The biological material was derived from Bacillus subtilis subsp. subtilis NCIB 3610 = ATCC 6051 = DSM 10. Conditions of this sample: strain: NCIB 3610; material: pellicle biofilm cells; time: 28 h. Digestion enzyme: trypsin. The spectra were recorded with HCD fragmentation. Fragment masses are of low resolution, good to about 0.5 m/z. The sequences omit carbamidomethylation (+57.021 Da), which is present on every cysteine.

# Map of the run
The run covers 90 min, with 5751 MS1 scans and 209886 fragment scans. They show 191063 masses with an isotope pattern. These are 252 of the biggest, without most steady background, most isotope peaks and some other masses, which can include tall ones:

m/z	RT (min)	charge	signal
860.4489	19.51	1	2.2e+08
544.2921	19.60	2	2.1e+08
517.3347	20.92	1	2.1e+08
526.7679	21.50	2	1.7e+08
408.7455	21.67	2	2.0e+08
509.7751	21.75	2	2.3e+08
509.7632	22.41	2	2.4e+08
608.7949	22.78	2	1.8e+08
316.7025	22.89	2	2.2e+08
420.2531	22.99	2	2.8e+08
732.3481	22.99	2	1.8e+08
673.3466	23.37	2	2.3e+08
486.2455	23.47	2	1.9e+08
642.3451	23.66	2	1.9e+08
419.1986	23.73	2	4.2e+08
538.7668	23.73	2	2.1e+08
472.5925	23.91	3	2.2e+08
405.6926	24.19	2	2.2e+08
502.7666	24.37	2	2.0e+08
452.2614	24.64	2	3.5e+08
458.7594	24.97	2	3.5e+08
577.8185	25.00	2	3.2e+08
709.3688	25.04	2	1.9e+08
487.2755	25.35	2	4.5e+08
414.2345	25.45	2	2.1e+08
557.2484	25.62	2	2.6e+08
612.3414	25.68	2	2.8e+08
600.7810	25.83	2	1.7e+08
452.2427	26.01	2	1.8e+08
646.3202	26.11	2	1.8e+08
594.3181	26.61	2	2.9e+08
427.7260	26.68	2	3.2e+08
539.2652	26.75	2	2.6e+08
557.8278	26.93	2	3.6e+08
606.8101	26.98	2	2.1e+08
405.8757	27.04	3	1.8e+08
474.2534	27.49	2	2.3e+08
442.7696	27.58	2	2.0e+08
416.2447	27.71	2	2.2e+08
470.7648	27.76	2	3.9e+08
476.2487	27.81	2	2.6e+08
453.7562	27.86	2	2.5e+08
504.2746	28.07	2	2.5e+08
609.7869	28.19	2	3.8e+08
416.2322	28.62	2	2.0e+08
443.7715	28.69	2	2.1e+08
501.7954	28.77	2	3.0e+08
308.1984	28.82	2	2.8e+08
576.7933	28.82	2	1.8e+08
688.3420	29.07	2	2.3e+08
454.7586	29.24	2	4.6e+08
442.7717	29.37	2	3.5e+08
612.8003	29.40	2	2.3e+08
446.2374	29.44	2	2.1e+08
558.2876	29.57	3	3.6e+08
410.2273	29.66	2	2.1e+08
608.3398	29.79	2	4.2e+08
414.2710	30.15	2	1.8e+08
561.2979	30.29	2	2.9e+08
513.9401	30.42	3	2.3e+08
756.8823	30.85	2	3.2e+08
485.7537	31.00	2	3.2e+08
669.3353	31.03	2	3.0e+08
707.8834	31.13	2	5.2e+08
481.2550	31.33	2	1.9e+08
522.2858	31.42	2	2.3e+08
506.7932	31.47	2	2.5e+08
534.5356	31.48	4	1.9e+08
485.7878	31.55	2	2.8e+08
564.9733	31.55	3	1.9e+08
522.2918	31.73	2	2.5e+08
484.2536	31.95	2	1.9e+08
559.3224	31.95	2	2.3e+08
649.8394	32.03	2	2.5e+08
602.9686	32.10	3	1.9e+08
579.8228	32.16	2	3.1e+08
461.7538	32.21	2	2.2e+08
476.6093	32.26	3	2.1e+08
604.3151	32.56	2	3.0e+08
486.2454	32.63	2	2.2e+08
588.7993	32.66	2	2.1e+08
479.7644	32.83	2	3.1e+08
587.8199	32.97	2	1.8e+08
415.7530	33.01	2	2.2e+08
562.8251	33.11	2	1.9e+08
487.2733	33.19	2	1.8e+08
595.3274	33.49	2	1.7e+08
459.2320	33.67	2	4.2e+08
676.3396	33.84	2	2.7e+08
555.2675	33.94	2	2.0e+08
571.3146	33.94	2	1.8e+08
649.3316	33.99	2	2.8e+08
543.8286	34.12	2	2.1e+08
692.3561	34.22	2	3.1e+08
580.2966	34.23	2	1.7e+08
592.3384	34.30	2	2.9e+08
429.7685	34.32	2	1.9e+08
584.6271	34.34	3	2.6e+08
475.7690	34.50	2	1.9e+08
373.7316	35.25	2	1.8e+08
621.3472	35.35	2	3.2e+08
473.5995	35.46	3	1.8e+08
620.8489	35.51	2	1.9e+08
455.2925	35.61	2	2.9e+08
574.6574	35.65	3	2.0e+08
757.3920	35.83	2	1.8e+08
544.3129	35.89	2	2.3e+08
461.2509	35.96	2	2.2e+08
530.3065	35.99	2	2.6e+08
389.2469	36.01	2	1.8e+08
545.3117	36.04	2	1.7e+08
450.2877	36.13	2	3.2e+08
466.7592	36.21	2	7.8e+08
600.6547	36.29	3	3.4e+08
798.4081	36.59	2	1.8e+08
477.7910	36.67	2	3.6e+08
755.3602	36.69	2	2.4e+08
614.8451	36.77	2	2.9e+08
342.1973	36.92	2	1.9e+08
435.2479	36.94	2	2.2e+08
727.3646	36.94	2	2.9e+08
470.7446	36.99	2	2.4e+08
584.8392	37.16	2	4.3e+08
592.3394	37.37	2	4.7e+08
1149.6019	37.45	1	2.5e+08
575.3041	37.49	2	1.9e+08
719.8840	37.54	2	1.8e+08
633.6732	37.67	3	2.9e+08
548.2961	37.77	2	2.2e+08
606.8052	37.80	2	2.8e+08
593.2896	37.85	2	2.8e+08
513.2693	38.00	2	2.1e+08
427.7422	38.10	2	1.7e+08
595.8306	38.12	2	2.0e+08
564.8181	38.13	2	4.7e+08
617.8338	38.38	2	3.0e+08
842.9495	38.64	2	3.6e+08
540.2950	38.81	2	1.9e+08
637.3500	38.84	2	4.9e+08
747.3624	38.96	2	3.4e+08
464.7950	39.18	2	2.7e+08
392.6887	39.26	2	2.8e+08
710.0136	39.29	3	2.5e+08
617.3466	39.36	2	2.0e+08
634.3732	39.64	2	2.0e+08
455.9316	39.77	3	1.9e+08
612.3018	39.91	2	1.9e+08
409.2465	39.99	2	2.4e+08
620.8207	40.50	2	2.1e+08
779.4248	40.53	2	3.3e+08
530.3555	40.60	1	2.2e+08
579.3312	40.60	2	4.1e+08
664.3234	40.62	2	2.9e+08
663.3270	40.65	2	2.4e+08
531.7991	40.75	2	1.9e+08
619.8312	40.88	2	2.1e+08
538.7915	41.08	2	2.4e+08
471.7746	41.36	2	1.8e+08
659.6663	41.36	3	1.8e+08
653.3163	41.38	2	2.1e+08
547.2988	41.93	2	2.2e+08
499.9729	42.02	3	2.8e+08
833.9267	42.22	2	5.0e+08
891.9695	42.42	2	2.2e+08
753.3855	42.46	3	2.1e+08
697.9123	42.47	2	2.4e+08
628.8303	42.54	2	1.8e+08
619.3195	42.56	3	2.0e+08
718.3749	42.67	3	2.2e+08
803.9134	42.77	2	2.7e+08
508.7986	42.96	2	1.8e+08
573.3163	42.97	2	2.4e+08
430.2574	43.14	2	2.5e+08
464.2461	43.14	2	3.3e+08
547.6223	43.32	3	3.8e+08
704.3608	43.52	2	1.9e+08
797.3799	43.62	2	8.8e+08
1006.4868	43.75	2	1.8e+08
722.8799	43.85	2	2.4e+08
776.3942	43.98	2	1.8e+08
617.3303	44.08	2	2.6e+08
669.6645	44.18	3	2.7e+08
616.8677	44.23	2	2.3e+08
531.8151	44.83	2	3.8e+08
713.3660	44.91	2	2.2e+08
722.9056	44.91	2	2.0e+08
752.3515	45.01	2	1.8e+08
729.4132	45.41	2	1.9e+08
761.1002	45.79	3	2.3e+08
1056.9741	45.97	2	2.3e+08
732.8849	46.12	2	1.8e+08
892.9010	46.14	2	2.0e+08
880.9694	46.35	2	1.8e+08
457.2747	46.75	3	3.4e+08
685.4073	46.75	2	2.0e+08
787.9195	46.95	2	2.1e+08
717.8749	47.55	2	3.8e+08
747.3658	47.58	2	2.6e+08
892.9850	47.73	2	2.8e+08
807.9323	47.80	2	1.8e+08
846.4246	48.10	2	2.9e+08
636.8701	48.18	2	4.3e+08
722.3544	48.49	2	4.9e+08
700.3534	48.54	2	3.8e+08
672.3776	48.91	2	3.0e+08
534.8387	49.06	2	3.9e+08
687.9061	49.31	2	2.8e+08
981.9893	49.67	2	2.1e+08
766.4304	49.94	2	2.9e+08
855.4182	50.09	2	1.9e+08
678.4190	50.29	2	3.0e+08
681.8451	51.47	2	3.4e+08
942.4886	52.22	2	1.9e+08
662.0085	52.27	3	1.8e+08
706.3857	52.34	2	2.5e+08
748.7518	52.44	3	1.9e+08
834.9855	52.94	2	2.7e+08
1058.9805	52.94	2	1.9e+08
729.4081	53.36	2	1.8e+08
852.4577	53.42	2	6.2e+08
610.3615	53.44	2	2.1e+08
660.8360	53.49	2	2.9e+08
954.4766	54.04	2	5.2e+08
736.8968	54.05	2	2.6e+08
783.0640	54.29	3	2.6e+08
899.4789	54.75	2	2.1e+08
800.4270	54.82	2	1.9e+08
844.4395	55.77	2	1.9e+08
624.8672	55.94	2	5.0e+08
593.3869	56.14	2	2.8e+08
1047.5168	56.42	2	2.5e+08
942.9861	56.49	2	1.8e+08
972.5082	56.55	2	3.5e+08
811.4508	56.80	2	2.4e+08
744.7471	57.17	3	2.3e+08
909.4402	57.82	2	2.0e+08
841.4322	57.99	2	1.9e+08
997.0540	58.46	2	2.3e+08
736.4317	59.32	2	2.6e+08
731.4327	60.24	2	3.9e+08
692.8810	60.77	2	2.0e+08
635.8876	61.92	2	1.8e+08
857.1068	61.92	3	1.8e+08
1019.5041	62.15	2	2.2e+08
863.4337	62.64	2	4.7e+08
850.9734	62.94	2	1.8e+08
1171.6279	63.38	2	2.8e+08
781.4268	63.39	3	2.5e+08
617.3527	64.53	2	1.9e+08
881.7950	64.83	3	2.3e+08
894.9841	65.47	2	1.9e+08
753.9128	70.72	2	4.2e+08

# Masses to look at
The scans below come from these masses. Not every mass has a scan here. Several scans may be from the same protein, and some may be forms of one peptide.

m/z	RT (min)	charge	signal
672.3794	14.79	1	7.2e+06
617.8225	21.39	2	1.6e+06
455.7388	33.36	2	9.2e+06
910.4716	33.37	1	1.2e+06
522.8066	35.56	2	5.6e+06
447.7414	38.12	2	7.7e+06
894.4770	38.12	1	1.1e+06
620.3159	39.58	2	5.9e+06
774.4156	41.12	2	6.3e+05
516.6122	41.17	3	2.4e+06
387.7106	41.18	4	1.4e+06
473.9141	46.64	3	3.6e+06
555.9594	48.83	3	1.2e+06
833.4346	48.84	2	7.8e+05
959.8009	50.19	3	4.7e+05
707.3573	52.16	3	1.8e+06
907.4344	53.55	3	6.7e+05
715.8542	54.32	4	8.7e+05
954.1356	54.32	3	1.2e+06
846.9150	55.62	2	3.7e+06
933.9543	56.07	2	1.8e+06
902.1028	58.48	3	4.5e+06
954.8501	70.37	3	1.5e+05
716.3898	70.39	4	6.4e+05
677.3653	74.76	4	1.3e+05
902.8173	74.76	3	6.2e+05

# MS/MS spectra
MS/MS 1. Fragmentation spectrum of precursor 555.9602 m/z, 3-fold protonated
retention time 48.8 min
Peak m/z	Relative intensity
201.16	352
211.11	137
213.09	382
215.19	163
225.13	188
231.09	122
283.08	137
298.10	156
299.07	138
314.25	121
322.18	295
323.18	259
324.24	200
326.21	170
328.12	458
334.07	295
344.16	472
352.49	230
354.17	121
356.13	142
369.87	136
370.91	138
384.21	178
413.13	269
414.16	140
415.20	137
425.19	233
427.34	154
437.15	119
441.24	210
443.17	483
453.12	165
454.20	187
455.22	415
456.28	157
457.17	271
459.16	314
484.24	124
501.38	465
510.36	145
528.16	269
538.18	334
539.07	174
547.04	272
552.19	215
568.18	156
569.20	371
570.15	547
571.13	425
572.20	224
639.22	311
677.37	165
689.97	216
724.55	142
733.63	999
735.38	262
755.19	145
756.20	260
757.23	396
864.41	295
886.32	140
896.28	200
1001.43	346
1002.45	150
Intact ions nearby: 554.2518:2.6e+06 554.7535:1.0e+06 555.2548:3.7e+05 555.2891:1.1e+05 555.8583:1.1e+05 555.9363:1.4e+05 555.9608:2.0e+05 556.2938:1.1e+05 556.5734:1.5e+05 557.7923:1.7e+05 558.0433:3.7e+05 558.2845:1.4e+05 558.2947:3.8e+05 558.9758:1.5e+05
Matched peaks:
| m/z | ion |
|---|---|
| 459.16 | y4 |
| 735.38 | y6 +YL |
| 864.41 | y7 +E |
| 1001.43 | y8 +H |
| 501.38 | y8++ |
| 639.22 | y10++ +YI |
| 689.97 | y11++ +T |
| 733.63 | y12++ +S |
| 201.16 | b2 +SL |
| 552.19 | b5 +STY |
| 384.21 | y3-H2O |
| 441.24 | y4-H2O |
| 457.17 | b8-H2O++ |
| 1002.45 | y8 isotope |
Proposed peptide: SLSTYIHEYLGLNR - very strong, 99%
From: Polyketide biosynthesis 3-hydroxy-3-methylglutaryl-ACP synthase PksG (pksG, P40830)

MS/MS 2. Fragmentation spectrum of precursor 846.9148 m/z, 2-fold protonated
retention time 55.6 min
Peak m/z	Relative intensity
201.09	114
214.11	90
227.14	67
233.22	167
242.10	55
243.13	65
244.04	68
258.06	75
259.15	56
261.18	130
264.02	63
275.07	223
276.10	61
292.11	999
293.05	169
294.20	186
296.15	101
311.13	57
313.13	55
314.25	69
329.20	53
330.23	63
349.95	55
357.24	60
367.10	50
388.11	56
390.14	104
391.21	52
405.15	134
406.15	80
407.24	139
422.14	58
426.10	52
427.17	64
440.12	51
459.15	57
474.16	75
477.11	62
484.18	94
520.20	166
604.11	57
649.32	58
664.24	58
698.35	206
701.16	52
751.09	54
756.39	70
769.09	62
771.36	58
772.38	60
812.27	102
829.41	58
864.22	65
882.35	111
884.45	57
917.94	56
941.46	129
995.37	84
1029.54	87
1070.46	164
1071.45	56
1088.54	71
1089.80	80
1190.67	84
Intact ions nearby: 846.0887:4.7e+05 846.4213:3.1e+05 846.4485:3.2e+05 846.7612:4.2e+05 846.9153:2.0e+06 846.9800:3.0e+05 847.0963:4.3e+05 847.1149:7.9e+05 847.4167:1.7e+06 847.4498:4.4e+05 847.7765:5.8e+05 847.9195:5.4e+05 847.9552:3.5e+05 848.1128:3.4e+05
Matched peaks:
| m/z | ion |
|---|---|
| 294.20 | y2 +FK |
| 407.24 | y3 +L |
| 520.20 | y4 +L |
| 649.32 | y5 +E |
| 812.27 | y6 +Y |
| 941.46 | y7 +E |
| 1070.46 | y8 +E |
| 292.11 | b2 +YQ |
| 405.15 | b3 +L |
| 390.14 | y3-NH3 |
| 275.07 | b2-NH3 |
| 388.11 | b3-NH3 |
| 474.16 | b4-H2O |
| 864.22 | b7-NH3 |
| 264.02 | a2 |
| 1071.45 | y8 isotope |
Proposed peptide: YQLSMEEYELLFK - very strong, 99%
From: Polyketide biosynthesis 3-hydroxy-3-methylglutaryl-ACP synthase PksG (pksG, P40830)

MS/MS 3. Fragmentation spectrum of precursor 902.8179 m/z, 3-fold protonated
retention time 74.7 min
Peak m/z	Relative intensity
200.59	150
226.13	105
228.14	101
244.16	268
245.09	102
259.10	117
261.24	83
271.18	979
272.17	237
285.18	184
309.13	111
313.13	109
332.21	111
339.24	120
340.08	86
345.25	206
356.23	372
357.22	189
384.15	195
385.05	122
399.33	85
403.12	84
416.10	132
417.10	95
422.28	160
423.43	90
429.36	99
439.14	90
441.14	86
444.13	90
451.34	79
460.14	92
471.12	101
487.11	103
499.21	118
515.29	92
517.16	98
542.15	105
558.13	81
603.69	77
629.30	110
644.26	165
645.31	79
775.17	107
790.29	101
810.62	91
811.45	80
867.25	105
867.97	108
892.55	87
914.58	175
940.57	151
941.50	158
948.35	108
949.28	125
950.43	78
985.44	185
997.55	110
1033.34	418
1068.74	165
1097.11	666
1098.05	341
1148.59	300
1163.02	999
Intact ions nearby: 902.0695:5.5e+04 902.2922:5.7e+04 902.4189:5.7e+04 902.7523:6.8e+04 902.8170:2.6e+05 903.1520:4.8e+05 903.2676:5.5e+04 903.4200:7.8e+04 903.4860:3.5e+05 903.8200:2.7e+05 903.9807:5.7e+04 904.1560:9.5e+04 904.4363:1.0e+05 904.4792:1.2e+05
Matched peaks:
| m/z | ion |
|---|---|
| 244.16 | y2 +PK |
| 345.25 | y3 +T |
| 460.14 | y4 +D |
| 948.35 | y8 |
| 517.16 | y14+++ |
| 810.62 | y15++ +A |
| 867.25 | y16++ +L |
| 940.57 | y17++ +F |
| 271.18 | b3 +VGN |
| 384.15 | b4 +I |
| 515.29 | b5 +M |
| 226.13 | y2-H2O |
| 356.23 | a4 |
| 775.17 | y14++ or y22+++ |
Proposed peptide: VGNIMGAALFLALASTIDQGRFDTPK - strong, 90%
From: Polyketide biosynthesis 3-hydroxy-3-methylglutaryl-ACP synthase PksG (pksG, P40830)

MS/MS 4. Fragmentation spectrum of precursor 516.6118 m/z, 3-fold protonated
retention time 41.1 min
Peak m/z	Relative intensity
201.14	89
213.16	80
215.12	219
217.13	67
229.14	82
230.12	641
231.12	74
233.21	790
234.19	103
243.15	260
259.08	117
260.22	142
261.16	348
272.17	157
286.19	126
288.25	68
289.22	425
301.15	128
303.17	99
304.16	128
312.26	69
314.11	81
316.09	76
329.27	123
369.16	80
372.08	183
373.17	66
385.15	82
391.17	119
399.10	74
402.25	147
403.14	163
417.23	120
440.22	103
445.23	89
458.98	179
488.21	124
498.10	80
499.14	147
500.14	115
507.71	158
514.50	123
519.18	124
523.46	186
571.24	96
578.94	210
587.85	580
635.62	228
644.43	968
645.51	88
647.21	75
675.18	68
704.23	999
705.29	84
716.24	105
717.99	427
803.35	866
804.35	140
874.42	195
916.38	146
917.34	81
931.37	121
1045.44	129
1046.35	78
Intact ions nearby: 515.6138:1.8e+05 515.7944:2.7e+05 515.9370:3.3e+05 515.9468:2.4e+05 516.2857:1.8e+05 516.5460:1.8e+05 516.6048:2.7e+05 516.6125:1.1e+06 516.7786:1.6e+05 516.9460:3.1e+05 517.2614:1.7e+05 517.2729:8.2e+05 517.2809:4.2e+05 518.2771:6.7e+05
Matched peaks:
| m/z | ion |
|---|---|
| 303.17 | y2 +RK |
| 440.22 | y3 +H |
| 716.24 | y5 +EF |
| 803.35 | y6 +S |
| 402.25 | y6++ |
| 916.38 | y7 +I |
| 458.98 | y7++ |
| 1045.44 | y8 +E |
| 523.46 | y8++ |
| 587.85 | y9++ +E |
| 644.43 | y10++ +L |
| 717.99 | y11++ +F |
| 261.16 | b2 +LF |
| 286.19 | y2-NH3 |
| 233.21 | a2 |
| 804.35 | y6 isotope |
| 917.34 | y7 isotope |
| 1046.35 | y8 isotope |
Proposed peptide: LFLEEISEFHRK - very strong, 99%
From: Polyketide biosynthesis 3-hydroxy-3-methylglutaryl-ACP synthase PksG (pksG, P40830)

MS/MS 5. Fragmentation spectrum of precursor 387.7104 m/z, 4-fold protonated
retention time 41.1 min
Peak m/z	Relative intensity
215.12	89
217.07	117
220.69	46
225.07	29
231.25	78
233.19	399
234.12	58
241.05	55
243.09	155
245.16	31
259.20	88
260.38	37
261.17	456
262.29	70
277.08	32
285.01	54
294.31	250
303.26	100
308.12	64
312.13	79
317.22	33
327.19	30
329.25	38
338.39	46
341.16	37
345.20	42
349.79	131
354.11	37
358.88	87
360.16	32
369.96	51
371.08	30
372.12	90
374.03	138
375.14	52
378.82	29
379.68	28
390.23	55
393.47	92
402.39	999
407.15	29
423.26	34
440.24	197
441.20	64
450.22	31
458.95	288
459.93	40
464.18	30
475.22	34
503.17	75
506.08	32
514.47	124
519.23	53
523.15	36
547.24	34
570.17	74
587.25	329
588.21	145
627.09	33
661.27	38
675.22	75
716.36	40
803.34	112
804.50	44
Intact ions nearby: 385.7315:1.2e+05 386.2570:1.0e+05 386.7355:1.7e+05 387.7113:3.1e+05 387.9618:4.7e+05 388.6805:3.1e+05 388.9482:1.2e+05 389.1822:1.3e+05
The same neutral mass as scan 4, in a different charge state and at about the same time. Shared peaks include scan 4's b2, y2, y3, y5, y6, y6++ and y7++.
Matched peaks:
| m/z | ion |
|---|---|
| 303.26 | y2 +RK |
| 440.24 | y3 +H |
| 587.25 | y4 +F |
| 294.31 | y4++ |
| 716.36 | y5 +E |
| 358.88 | y5++ |
| 803.34 | y6 +S |
| 402.39 | y6++ |
| 458.95 | y7++ +I |
| 261.17 | b2 +LF |
| 374.03 | b3 +L |
| 503.17 | b4 +E |
| 243.09 | b2-H2O |
| 233.19 | a2 |
| 441.20 | y3 isotope |
| 588.21 | y4 isotope |
| 804.50 | y6 isotope |
Proposed peptide: LFLEEISEFHRK - very strong, 99%
From: Polyketide biosynthesis 3-hydroxy-3-methylglutaryl-ACP synthase PksG (pksG, P40830)

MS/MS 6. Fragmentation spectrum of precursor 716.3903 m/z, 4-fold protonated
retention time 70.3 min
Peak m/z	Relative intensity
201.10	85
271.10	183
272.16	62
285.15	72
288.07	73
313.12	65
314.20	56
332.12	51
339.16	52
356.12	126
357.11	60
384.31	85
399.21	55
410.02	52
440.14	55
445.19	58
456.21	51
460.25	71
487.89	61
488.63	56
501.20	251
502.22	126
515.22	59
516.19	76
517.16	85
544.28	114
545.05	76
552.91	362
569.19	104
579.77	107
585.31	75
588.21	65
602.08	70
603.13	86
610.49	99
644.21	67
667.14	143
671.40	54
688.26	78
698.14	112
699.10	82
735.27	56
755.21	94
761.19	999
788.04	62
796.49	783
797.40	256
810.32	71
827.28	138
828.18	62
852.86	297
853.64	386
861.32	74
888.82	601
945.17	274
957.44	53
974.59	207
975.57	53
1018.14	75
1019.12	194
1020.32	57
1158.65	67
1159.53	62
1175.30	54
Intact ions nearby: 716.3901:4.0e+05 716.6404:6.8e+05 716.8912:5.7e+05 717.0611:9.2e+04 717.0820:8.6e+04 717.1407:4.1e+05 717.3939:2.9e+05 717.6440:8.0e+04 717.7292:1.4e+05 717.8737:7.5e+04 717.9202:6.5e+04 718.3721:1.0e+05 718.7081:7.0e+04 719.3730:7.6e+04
Relative to scan 3, this peptide measures about 156.10 Da heavier. Recurring here: that scan's b3, b4 and b5. Shifted by that mass, divided by the ion's charge: that scan's y3 to 501.20 (y4 here), y14+++ to 569.19 (y15+++ here), y15++ to 888.82 (y16++ here), y16++ to 945.17 (y17++ here).
Matched peaks:
| m/z | ion |
|---|---|
| 201.10 | y3++ +PKR |
| 501.20 | y4 +T |
| 460.25 | y7++ +RFD |
| 552.91 | y9++ +QG |
| 610.49 | y10++ +D |
| 667.14 | y11++ +I |
| 761.19 | y13++ +ST |
| 796.49 | y14++ +A |
| 852.86 | y15++ +L |
| 569.19 | y15+++ |
| 888.82 | y16++ +A |
| 945.17 | y17++ +L |
| 271.10 | b3 +VGN |
| 384.31 | b4 +I |
| 515.22 | b5 +M |
| 974.59 | b10 |
| 1158.65 | b12 +LA |
| 579.77 | b12++ |
| 285.15 | y2-H2O |
| 810.32 | b9-NH3 |
| 957.44 | b10-NH3 |
| 356.12 | a4 |
| 544.28 | a6 or b11++ |
| 827.28 | b9 or y23+++ |
| 975.57 | b10 isotope |
Proposed peptide: VGNIMGAALFLALASTIDQGRFDTPKR - very strong, 99%
From: Polyketide biosynthesis 3-hydroxy-3-methylglutaryl-ACP synthase PksG (pksG, P40830)

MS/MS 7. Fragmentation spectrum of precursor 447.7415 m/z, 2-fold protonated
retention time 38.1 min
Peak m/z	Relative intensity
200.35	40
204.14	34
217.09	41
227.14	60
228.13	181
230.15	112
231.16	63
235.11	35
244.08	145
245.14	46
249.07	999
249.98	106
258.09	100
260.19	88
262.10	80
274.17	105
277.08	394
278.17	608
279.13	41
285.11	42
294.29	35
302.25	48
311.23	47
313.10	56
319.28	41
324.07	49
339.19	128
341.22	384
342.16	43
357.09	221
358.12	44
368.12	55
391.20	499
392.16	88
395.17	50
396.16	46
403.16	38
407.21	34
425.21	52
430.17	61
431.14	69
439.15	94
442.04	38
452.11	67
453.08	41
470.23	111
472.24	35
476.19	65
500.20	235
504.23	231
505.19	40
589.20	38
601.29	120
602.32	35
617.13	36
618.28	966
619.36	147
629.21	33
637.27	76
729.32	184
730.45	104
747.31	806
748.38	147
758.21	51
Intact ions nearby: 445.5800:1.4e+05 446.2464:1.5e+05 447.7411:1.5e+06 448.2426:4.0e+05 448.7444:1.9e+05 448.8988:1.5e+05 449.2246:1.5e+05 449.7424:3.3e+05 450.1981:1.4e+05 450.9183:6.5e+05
Matched peaks:
| m/z | ion |
|---|---|
| 278.17 | y2 +MK |
| 391.20 | y3 +L |
| 618.28 | y5 +NL |
| 747.31 | y6 +E |
| 277.08 | b2 +FE |
| 748.38 | b6 |
| 260.19 | y2-H2O |
| 601.29 | y5-NH3 |
| 729.32 | y6-H2O |
| 249.07 | a2 |
| 476.19 | a4 |
| 504.23 | b4 or y4 |
| 392.16 | y3 isotope |
| 602.32 | y5-NH3 isotope |
| 619.36 | y5 isotope |
| 730.45 | y6-H2O isotope |
Proposed peptide: FENLLMK - very strong, 99%
From: Polyketide biosynthesis 3-hydroxy-3-methylglutaryl-ACP synthase PksG (pksG, P40830)

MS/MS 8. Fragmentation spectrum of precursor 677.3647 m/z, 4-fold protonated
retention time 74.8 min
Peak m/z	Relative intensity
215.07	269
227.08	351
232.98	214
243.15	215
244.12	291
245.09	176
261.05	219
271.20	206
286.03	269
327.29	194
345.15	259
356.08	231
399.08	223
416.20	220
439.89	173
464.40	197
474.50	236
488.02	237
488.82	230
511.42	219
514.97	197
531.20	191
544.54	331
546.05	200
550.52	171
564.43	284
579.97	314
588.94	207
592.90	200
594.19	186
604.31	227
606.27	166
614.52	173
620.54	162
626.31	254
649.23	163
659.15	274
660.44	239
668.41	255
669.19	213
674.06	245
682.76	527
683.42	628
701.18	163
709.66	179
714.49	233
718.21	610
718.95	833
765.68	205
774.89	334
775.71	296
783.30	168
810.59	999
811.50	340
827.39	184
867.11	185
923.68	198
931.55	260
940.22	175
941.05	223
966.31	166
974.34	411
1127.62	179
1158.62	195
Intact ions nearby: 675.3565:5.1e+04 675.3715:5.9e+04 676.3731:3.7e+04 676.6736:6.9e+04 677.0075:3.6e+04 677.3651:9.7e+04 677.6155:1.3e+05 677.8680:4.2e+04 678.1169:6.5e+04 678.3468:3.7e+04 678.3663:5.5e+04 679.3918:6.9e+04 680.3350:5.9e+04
The same neutral mass as scan 3, at another charge and at about the same time. Recurring here: that scan's b3, y2, y3, y15++ and y16++.
Matched peaks:
| m/z | ion |
|---|---|
| 244.12 | y2 +PK |
| 345.15 | y3 +T |
| 588.94 | y10++ |
| 718.21 | y13++ +AST |
| 774.89 | y14++ +L |
| 810.59 | y15++ +A |
| 867.11 | y16++ +L |
| 271.20 | b3 +VGN |
| 714.49 | b8 |
| 827.39 | b9 +L |
| 974.34 | b10 +F |
| 544.54 | b11++ +L |
| 1158.62 | b12 +A |
| 579.97 | b12++ |
| 227.08 | y2-NH3 |
| 626.31 | b7-NH3 |
| 243.15 | a3 |
| 682.76 | y12++ or y19-H2O+++ |
Proposed peptide: VGNIMGAALFLALASTIDQGRFDTPK - very strong, 99%
From: Polyketide biosynthesis 3-hydroxy-3-methylglutaryl-ACP synthase PksG (pksG, P40830)

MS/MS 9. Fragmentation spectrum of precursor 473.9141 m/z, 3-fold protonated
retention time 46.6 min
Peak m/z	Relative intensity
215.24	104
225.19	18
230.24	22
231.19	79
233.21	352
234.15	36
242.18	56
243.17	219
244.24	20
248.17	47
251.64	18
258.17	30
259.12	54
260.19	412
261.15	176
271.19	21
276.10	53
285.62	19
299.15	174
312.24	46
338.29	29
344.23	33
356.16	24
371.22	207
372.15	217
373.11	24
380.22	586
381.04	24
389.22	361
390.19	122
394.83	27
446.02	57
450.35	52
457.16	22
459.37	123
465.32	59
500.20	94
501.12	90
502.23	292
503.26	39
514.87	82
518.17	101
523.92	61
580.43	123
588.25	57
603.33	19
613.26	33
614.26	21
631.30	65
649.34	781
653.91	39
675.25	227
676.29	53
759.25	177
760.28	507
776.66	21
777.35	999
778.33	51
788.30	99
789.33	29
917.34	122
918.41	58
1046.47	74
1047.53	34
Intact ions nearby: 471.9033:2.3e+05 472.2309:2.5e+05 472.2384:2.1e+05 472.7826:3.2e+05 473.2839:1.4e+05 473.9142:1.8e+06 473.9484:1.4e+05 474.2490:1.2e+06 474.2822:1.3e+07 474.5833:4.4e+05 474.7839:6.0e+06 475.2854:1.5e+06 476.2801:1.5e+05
Against scan 5, the neutral mass is about 128.09 Da lighter. Moved by the same mass, divided by the ion's charge: that scan's y3 to 312.24 (y2 here), y5 to 588.25 (y4 here), y6 to 675.25 (y5 here), y6++ to 338.29 (y5++ here), y7++ to 394.83 (y6++ here).
Matched peaks:
| m/z | ion |
|---|---|
| 312.24 | y2 +HR |
| 588.25 | y4 +EF |
| 675.25 | y5 +S |
| 338.29 | y5++ |
| 788.30 | y6 +I |
| 394.83 | y6++ |
| 917.34 | y7 +E |
| 459.37 | y7++ |
| 1046.47 | y8 +E |
| 523.92 | y8++ |
| 580.43 | y9++ +L |
| 653.91 | y10++ +F |
| 514.87 | y8-H2O++ |
| 356.16 | b3-H2O |
| 233.21 | a2 |
| 676.29 | y5 isotope |
| 789.33 | y6 isotope |
| 918.41 | y7 isotope |
| 1047.53 | y8 isotope |
Proposed peptide: LFLEEISEFHR - very strong, 99%
From: Polyketide biosynthesis 3-hydroxy-3-methylglutaryl-ACP synthase PksG (pksG, P40830)

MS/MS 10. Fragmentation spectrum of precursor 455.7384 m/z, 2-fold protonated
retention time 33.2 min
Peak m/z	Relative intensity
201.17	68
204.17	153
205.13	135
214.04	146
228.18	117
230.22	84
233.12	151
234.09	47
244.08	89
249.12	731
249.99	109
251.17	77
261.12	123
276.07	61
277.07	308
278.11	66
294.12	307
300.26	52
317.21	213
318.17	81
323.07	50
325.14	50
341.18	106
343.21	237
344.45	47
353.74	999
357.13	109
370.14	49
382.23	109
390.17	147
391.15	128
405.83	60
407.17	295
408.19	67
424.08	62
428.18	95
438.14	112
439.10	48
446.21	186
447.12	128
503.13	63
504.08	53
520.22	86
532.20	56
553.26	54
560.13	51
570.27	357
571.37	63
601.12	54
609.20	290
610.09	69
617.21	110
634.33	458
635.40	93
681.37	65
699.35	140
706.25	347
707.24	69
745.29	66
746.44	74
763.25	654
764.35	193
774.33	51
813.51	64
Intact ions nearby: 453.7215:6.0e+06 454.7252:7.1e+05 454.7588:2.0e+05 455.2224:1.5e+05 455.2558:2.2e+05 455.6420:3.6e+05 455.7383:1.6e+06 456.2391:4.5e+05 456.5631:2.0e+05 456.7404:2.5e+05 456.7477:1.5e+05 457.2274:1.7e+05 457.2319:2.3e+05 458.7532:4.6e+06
Against scan 7, this peptide measures about 15.99 Da heavier. The peaks in common include scan 7's b2. Shifted by that mass: that scan's y2 to 294.12, y3 to 407.17, y5 to 634.33, y6 to 763.25.
Matched peaks:
| m/z | ion |
|---|---|
| 294.12 | y2 +M(ox)K |
| 407.17 | y3 +L |
| 520.22 | y4 +L |
| 634.33 | y5 +N |
| 763.25 | y6 +E |
| 382.23 | y6++ |
| 277.07 | b2 +FE |
| 391.15 | b3 +N |
| 617.21 | b5 +LL |
| 276.07 | y2-H2O |
| 390.17 | y3-NH3 |
| 745.29 | y6-H2O |
| 249.12 | a2 |
| 408.19 | y3 isotope |
| 635.40 | y5 isotope |
Proposed peptide: FENLLM(ox)K - strong, 95%
From: Polyketide biosynthesis 3-hydroxy-3-methylglutaryl-ACP synthase PksG (pksG, P40830)

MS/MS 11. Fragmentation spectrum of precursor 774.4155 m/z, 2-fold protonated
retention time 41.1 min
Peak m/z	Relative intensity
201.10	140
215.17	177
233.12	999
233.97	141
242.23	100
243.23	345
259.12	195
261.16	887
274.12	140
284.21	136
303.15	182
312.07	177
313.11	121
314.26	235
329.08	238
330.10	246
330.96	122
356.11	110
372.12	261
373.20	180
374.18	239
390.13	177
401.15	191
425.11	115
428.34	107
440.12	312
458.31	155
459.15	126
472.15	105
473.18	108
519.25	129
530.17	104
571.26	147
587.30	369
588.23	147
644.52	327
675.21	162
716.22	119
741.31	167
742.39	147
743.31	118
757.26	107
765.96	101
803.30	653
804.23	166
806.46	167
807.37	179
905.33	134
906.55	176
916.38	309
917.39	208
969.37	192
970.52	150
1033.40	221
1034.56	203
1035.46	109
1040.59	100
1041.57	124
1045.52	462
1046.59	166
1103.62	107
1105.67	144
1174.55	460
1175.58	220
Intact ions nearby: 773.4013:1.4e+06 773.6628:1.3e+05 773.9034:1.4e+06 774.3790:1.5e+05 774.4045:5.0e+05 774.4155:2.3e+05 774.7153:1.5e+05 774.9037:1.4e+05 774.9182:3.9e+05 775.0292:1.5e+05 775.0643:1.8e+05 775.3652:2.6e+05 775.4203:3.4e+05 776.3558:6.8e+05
Same neutral mass as scan 4, at another charge and at about the same time. Recurring here: that scan's b2, y2, y3, y5, y6, y7, y8 and y10++.
Matched peaks:
| m/z | ion |
|---|---|
| 303.15 | y2 +RK |
| 440.12 | y3 +H |
| 587.30 | y4 +F |
| 716.22 | y5 +E |
| 803.30 | y6 +S |
| 916.38 | y7 +I |
| 1045.52 | y8 +E |
| 1174.55 | y9 +E |
| 644.52 | y10++ +L |
| 261.16 | b2 +LF |
| 374.18 | b3 +L |
| 243.23 | b2-H2O |
| 356.11 | b3-H2O |
| 233.12 | a2 |
| 588.23 | y4 isotope |
| 804.23 | y6 isotope |
| 917.39 | y7 isotope |
| 1046.59 | y8 isotope |
| 1175.58 | y9 isotope |
Proposed peptide: LFLEEISEFHRK - very strong, 99%
From: Polyketide biosynthesis 3-hydroxy-3-methylglutaryl-ACP synthase PksG (pksG, P40830)

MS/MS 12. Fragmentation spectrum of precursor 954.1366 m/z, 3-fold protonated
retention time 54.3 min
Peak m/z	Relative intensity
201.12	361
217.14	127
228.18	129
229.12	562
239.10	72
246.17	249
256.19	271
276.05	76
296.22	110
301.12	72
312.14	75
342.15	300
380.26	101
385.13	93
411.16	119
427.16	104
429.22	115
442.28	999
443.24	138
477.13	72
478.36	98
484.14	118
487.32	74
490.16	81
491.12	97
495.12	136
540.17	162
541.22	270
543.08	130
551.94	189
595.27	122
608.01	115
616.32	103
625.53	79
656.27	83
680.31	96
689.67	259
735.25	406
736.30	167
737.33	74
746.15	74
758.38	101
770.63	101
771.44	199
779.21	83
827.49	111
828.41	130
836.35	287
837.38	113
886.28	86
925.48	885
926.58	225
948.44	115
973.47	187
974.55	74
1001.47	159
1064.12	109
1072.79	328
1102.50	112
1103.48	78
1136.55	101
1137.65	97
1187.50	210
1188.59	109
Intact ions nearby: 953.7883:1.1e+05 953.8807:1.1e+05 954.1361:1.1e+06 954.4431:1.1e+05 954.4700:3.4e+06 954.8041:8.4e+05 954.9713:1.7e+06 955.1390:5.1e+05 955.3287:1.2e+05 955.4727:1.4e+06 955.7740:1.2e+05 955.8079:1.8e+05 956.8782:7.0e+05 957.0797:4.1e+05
Matched peaks:
| m/z | ion |
|---|---|
| 246.17 | y2 +VK |
| 491.12 | y5 +GGM |
| 735.25 | y7 +PF |
| 836.35 | y8 +T |
| 973.47 | y9 +H |
| 487.32 | y9++ |
| 1136.55 | y10 +Y |
| 256.19 | b2 +RV |
| 595.27 | b6 |
| 758.38 | b7 +Y |
| 1001.47 | b9 +QD |
| 1102.50 | b10 +T |
| 551.94 | b10++ |
| 625.53 | b11++ +F |
| 827.49 | b14++ +QYL |
| 229.12 | y2-NH3 |
| 239.10 | b2-NH3 |
| 680.31 | b12-H2O++ |
| 228.18 | a2 or y2-H2O |
| 948.44 | prec-H2O+++ |
| 736.30 | y7 isotope |
| 837.38 | y8 isotope |
| 974.55 | y9 isotope |
| 1103.48 | b10 isotope |
Proposed peptide: RVPGANYQDTFQYLAYHTPFGGMVK - very strong, 99%
From: Polyketide biosynthesis 3-hydroxy-3-methylglutaryl-ACP synthase PksG (pksG, P40830)

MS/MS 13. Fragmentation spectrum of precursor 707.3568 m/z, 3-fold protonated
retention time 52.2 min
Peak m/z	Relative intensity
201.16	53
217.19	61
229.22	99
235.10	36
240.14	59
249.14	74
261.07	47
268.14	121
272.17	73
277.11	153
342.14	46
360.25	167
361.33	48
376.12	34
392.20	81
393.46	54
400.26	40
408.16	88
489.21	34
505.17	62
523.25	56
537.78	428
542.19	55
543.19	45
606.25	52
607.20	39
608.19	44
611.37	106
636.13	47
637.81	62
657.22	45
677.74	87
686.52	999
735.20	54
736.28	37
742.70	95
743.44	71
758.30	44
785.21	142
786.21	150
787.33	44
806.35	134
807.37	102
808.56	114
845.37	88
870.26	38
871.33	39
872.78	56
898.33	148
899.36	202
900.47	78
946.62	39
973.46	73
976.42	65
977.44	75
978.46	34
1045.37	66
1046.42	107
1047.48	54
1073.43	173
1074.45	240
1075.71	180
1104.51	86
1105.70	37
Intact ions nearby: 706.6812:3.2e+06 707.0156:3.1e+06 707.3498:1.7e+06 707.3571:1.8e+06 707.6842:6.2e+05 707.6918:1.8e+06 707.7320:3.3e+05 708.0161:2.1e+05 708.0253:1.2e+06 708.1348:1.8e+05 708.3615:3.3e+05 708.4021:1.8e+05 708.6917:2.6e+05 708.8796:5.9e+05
Matched peaks:
| m/z | ion |
|---|---|
| 272.17 | y2 +PR |
| 400.26 | y3 +K |
| 657.22 | y5 +QE |
| 758.30 | y6 +T |
| 845.37 | y7 +S |
| 1104.51 | y9 +MQ |
| 637.81 | y11++ +GI |
| 686.52 | y12++ +P |
| 742.70 | y13++ +I |
| 808.56 | y14++ +M |
| 946.62 | y16++ +FE |
| 229.22 | b2 +LD |
| 376.12 | b3 +F |
| 505.17 | b4 +E |
| 636.13 | b5 +M |
| 1105.70 | y9 isotope |
Proposed peptide: LDFEMIPGIMQSTQEKPR - very strong, 99%
From: Polyketide biosynthesis 3-hydroxy-3-methylglutaryl-ACP synthase PksG (pksG, P40830)

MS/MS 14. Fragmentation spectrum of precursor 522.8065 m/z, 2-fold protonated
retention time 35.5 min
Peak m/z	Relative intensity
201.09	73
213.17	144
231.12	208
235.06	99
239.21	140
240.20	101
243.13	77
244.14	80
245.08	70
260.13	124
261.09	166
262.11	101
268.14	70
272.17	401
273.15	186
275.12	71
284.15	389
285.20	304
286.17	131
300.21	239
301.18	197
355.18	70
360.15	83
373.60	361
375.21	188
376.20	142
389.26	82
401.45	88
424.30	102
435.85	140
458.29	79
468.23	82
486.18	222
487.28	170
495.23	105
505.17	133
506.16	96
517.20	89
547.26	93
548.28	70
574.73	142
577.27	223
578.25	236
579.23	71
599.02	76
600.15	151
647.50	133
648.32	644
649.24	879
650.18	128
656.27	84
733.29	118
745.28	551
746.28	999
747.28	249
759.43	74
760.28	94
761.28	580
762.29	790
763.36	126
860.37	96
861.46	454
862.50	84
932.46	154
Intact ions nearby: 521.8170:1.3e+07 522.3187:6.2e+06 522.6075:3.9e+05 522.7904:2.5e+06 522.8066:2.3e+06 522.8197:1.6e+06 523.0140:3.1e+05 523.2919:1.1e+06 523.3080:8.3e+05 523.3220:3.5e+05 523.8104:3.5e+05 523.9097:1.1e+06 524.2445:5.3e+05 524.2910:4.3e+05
Matched peaks:
| m/z | ion |
|---|---|
| 262.11 | y2 +SR |
| 375.21 | y3 +I |
| 577.27 | y5 +SD |
| 648.32 | y6 +A |
| 761.28 | y7 +I |
| 860.37 | y8 +V |
| 284.15 | b3 +ALV |
| 468.23 | b5 +IA |
| 244.14 | y2-H2O |
Proposed peptide: ALVIASDISR - very strong, 99%
From: Polyketide biosynthesis 3-hydroxy-3-methylglutaryl-ACP synthase PksG (pksG, P40830)

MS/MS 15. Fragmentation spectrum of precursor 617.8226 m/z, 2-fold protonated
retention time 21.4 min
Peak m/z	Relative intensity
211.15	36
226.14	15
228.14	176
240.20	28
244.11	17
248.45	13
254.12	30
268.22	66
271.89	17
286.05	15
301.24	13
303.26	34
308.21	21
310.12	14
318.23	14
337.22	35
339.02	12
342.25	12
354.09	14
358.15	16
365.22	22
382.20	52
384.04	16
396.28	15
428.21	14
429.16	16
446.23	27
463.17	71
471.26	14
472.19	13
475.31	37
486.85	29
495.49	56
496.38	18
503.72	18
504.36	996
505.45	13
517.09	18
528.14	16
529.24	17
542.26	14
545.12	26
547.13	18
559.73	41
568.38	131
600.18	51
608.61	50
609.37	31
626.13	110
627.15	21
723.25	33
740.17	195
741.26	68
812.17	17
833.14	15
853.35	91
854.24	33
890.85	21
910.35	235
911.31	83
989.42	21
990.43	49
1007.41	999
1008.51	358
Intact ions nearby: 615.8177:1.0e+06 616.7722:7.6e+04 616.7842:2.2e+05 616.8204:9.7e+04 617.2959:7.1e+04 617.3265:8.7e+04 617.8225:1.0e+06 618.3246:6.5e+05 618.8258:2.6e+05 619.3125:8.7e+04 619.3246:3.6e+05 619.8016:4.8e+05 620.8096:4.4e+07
Matched peaks:
| m/z | ion |
|---|---|
| 303.26 | y2 +QR |
| 463.17 | y3 +C |
| 626.13 | y4 +Y |
| 740.17 | y5 +N |
| 853.35 | y6 +L |
| 910.35 | y7 +G |
| 1007.41 | y8 +P |
| 504.36 | y8++ |
| 568.38 | y9++ +K |
| 228.14 | b2 +VK |
| 382.20 | b4 +PG |
| 446.23 | y3-NH3 |
| 723.25 | y5-NH3 |
| 989.42 | y8-H2O |
| 990.43 | y8-NH3 |
| 211.15 | b2-NH3 |
| 308.21 | b3-NH3 |
| 365.22 | b4-NH3 |
| 627.15 | y4 isotope |
| 741.26 | y5 isotope |
| 854.24 | y6 isotope |
| 911.31 | y7 isotope |
| 1008.51 | y8 isotope |
Proposed peptide: VKPGLNYCQR - very strong, 99%
From: Polyketide biosynthesis 3-hydroxy-3-methylglutaryl-ACP synthase PksG (pksG, P40830)

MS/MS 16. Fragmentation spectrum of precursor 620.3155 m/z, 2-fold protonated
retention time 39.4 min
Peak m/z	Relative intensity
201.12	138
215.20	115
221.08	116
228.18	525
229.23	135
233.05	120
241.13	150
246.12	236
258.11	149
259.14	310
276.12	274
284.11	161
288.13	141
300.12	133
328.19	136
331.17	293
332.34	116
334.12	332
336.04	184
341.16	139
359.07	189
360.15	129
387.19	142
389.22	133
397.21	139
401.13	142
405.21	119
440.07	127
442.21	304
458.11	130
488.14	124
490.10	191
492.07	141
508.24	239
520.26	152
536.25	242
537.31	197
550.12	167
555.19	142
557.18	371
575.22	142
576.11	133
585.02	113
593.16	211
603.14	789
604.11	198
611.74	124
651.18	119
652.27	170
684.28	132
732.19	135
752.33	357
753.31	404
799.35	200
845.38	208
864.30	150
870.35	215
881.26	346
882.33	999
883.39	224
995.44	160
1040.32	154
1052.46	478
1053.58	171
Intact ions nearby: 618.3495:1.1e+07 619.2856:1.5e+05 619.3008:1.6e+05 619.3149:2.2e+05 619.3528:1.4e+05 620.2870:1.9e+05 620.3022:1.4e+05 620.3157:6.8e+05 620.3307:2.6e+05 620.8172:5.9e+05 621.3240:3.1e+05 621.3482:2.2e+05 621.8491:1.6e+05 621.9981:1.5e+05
Matched peaks:
| m/z | ion |
|---|---|
| 276.12 | y2 +TR |
| 389.22 | y3 +L |
| 536.25 | y4 +F |
| 651.18 | y5 +D |
| 752.33 | y6 +T |
| 881.26 | y7 +E |
| 246.12 | b3 +TSG |
| 359.07 | b4 +I |
| 488.14 | b5 +E |
| 258.11 | y2-H2O |
| 864.30 | y7-NH3 |
| 341.16 | b4-H2O |
| 331.17 | a4 |
Proposed peptide: TSGIETDFLTR - very strong, 99%
From: Polyketide biosynthesis 3-hydroxy-3-methylglutaryl-ACP synthase PksG (pksG, P40830)

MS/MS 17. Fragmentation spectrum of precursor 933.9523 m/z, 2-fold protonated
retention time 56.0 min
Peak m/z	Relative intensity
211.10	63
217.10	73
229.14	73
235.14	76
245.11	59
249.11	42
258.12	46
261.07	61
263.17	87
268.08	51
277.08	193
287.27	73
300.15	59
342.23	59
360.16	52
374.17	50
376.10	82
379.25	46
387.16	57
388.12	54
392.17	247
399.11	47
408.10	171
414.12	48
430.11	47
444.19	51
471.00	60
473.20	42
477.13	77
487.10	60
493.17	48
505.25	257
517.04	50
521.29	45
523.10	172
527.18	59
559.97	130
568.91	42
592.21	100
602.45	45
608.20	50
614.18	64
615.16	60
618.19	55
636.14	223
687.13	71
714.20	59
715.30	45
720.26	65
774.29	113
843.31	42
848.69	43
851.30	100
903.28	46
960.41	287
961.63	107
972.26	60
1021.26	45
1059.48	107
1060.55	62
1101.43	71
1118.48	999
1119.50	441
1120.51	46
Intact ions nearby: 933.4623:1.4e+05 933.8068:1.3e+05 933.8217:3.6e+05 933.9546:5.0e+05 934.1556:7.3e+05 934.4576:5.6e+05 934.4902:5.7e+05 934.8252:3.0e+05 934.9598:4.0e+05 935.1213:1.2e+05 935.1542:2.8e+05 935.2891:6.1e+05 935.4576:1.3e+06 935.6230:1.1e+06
Against scan 13, the neutral mass is about 253.16 Da lighter. The peaks in common include that scan's b2, b3 and b5. Shifted by that mass, divided by the ion's charge: that scan's y7 to 592.21 (y5 here), y9 to 851.30 (y7 here), y12++ to 559.97 (y10++ here).
Matched peaks:
| m/z | ion |
|---|---|
| 592.21 | y5 |
| 720.26 | y6 +Q |
| 851.30 | y7 +M |
| 1118.48 | y10 +PGI |
| 559.97 | y10++ |
| 229.14 | b2 +LD |
| 376.10 | b3 +F |
| 636.14 | b5 +EM |
| 903.28 | b8 +IPG |
| 258.12 | y2-H2O |
| 387.16 | y3-NH3 |
| 1101.43 | y10-NH3 |
| 211.10 | b2-H2O |
| 618.19 | b5-H2O |
| 477.13 | a4 |
| 608.20 | a5 |
| 505.25 | y4 or b4 |
| 1119.50 | y10 isotope |
Proposed peptide: LDFEMIPGIMQSTQEK - very strong, 99%
From: Polyketide biosynthesis 3-hydroxy-3-methylglutaryl-ACP synthase PksG (pksG, P40830)

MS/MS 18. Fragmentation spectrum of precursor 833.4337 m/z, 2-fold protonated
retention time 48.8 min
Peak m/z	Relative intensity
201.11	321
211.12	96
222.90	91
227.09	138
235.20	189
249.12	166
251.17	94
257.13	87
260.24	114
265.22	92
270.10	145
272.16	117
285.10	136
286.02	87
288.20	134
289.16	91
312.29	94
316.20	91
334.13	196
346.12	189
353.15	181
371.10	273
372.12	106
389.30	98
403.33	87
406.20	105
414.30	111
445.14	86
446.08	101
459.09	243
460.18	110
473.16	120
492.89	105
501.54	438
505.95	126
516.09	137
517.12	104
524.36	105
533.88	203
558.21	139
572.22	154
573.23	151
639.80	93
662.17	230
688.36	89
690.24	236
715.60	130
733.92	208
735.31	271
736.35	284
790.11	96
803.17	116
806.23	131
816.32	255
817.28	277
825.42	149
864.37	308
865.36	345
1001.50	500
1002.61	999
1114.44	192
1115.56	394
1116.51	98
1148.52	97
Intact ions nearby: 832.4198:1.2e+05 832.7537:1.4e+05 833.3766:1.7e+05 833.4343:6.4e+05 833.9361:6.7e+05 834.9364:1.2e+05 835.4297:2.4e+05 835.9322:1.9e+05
The same neutral mass as scan 1, at another charge and at about the same time. Recurring here: that scan's b2, y4, y6, y7, y8 and y8++.
Matched peaks:
| m/z | ion |
|---|---|
| 459.09 | y4 |
| 572.22 | y5 +L |
| 735.31 | y6 +Y |
| 864.37 | y7 +E |
| 1001.50 | y8 +H |
| 501.54 | y8++ |
| 1114.44 | y9 +I |
| 790.11 | y13++ |
| 201.11 | b2 +SL |
| 288.20 | b3 +S |
| 389.30 | b4 +T |
| 270.10 | b3-H2O |
| 371.10 | b4-H2O |
Proposed peptide: SLSTYIHEYLGLNR - very strong, 99%
From: Polyketide biosynthesis 3-hydroxy-3-methylglutaryl-ACP synthase PksG (pksG, P40830)

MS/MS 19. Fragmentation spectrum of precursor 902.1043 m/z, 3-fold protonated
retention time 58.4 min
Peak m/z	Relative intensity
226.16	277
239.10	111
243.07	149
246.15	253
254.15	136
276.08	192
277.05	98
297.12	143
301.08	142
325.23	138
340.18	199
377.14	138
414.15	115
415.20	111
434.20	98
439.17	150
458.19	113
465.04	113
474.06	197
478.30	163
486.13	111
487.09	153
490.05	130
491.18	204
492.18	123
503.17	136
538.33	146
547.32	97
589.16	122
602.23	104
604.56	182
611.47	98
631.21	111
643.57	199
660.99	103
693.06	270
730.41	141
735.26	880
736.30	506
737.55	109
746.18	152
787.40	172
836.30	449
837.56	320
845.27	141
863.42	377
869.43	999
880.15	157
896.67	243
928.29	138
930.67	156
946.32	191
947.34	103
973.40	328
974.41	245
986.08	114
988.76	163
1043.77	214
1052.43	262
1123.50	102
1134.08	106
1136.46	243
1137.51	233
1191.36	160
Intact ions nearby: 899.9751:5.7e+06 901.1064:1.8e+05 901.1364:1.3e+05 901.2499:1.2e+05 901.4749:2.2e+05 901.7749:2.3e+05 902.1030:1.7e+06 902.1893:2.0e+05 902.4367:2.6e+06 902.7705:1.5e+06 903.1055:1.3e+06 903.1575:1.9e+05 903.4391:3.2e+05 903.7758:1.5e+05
Relative to scan 12, this peptide measures about 156.10 Da lighter. The peaks in common include scan 12's y5, y7, y8, y9 and y10. Moved by the same mass: scan 12's b6 to 439.17 (b5 here), b7 to 602.23 (b6 here), b9 to 845.27 (b8 here), b10 to 946.32 (b9 here).
Matched peaks:
| m/z | ion |
|---|---|
| 377.14 | y3 +MVK |
| 434.20 | y4 +G |
| 491.18 | y5 +G |
| 735.26 | y7 +PF |
| 836.30 | y8 +T |
| 973.40 | y9 +H |
| 1136.46 | y10 +Y |
| 660.99 | y12++ +LA |
| 880.15 | y15++ +FQY |
| 930.67 | y16++ +T |
| 1052.43 | y18++ +QD |
| 869.43 | y23+++ |
| 254.15 | b3 +VPG |
| 439.17 | b5 +AN |
| 602.23 | b6 +Y |
| 730.41 | b7 +Q |
| 845.27 | b8 +D |
| 946.32 | b9 +T |
| 928.29 | b9-H2O |
| 226.16 | a3 |
| 297.12 | a4 |
| 246.15 | y2 or y5++ |
| 736.30 | y7 isotope |
| 947.34 | b9 isotope |
| 974.41 | y9 isotope |
Proposed peptide: VPGANYQDTFQYLAYHTPFGGMVK - very strong, 98%
From: Polyketide biosynthesis 3-hydroxy-3-methylglutaryl-ACP synthase PksG (pksG, P40830)

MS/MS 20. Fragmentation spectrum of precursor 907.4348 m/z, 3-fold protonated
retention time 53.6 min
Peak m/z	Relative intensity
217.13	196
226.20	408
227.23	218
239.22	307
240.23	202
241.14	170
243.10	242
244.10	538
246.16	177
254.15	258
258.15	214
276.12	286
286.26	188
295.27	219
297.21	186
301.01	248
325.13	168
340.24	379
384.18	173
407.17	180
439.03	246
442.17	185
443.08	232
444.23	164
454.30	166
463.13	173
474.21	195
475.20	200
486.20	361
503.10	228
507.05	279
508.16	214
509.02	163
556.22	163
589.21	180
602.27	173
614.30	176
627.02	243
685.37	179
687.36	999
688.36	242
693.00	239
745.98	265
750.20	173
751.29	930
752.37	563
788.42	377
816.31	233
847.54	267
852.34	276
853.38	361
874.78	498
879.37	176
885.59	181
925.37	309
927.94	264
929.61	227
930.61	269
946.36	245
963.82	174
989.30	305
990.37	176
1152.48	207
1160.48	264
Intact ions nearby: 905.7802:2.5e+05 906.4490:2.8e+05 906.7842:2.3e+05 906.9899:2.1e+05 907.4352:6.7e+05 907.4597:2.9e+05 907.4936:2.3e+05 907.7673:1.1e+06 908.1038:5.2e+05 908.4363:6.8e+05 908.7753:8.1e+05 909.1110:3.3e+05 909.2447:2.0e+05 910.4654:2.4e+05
Against scan 19, the neutral mass is about 15.99 Da heavier. Recurring here: that scan's b3, b5, b6 and b9. Shifted by that mass: scan 19's y5 to 507.05, y7 to 751.29, y8 to 852.34, y9 to 989.30, y10 to 1152.48.
Matched peaks:
| m/z | ion |
|---|---|
| 246.16 | y2 +VK |
| 507.05 | y5 +GGM(ox) |
| 751.29 | y7 +PF |
| 852.34 | y8 +T |
| 989.30 | y9 +H |
| 1152.48 | y10 +Y |
| 750.20 | y13++ +YLA |
| 874.78 | y23+++ |
| 254.15 | b3 +VPG |
| 325.13 | b4 +A |
| 439.03 | b5 +N |
| 602.27 | b6 +Y |
| 946.36 | b9 +QDT |
| 693.00 | b12++ +FQY |
| 226.20 | a3 |
| 752.37 | y7 isotope |
| 990.37 | y9 isotope |
Proposed peptide: VPGANYQDTFQYLAYHTPFGGM(ox)VK - very strong, 99%
From: Polyketide biosynthesis 3-hydroxy-3-methylglutaryl-ACP synthase PksG (pksG, P40830)

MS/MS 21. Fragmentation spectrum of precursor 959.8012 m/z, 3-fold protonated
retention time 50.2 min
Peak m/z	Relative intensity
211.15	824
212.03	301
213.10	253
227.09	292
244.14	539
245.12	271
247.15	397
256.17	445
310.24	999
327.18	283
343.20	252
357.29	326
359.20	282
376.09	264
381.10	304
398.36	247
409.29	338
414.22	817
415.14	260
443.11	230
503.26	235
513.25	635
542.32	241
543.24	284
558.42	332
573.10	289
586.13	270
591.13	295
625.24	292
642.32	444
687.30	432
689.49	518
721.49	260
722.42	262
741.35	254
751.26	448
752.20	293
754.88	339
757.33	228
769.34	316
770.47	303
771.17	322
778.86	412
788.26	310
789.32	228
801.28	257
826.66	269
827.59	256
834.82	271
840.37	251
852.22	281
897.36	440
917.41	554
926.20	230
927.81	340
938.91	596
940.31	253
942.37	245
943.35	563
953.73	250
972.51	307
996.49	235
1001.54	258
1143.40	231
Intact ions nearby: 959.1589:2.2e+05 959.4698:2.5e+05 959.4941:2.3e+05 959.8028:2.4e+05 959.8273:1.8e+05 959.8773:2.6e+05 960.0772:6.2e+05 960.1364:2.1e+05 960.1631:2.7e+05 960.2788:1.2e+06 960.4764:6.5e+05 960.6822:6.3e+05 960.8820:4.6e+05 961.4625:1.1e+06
Matched peaks:
| m/z | ion |
|---|---|
| 751.26 | y7 |
| 852.22 | y8 +T |
| 938.91 | y16++ |
| 256.17 | b2 +RV |
| 1001.54 | b9 |
| 625.24 | b11++ +TF |
| 689.49 | b12++ +Q |
| 771.17 | b13++ +Y |
| 376.09 | y3-NH3 or y7++ |
| 741.35 | b7-NH3 or y13-H2O++ |
| 953.73 | prec-H2O+++ |
Proposed peptide: RVPGANYQDTFQYLAYHTPFGGM(ox)VK at M+1 - weak, 50%; something else - weak, 50%
From: Polyketide biosynthesis 3-hydroxy-3-methylglutaryl-ACP synthase PksG (pksG, P40830), if the peptide is right

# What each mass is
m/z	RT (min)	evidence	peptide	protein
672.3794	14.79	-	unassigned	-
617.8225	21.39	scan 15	VKPGLNYCQR	pksG
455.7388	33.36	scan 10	FENLLM(ox)K	pksG
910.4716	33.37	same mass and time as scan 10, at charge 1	FENLLM(ox)K	pksG
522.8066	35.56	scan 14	ALVIASDISR	pksG
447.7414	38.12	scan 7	FENLLMK	pksG
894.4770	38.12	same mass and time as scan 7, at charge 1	FENLLMK	pksG
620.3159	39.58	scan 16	TSGIETDFLTR	pksG
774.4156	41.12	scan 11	LFLEEISEFHRK	pksG
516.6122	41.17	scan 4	LFLEEISEFHRK	pksG
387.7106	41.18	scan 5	LFLEEISEFHRK	pksG
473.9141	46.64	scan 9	LFLEEISEFHR	pksG
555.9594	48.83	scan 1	SLSTYIHEYLGLNR	pksG
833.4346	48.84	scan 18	SLSTYIHEYLGLNR	pksG
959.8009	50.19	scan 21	RVPGANYQDTFQYLAYHTPFGGM(ox)VK at M+1 (uncertain)	pksG, if the peptide is right
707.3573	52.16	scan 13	LDFEMIPGIMQSTQEKPR	pksG
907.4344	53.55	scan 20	VPGANYQDTFQYLAYHTPFGGM(ox)VK	pksG
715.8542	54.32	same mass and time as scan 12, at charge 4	RVPGANYQDTFQYLAYHTPFGGMVK	pksG
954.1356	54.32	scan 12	RVPGANYQDTFQYLAYHTPFGGMVK	pksG
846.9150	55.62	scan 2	YQLSMEEYELLFK	pksG
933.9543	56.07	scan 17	LDFEMIPGIMQSTQEK	pksG
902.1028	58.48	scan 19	VPGANYQDTFQYLAYHTPFGGMVK	pksG
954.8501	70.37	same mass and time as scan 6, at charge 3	VGNIMGAALFLALASTIDQGRFDTPKR	pksG
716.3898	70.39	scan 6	VGNIMGAALFLALASTIDQGRFDTPKR	pksG
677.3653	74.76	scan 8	VGNIMGAALFLALASTIDQGRFDTPK	pksG
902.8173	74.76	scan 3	VGNIMGAALFLALASTIDQGRFDTPK	pksG

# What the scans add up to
- Scans 1, 2, 3, 4, 5, 6, 7, 8, 9, 10, 11, 12, 13, 14, 15, 16, 17, 18, 19 and 20: 14 peptides of Polyketide biosynthesis 3-hydroxy-3-methylglutaryl-ACP synthase PksG (pksG, P40830). These scans cover residues 34-40, 90-103, 138-147, 234-258, 273-320, 360-372 and 386-415 of its 420 residues. Scan 21 may belong here too.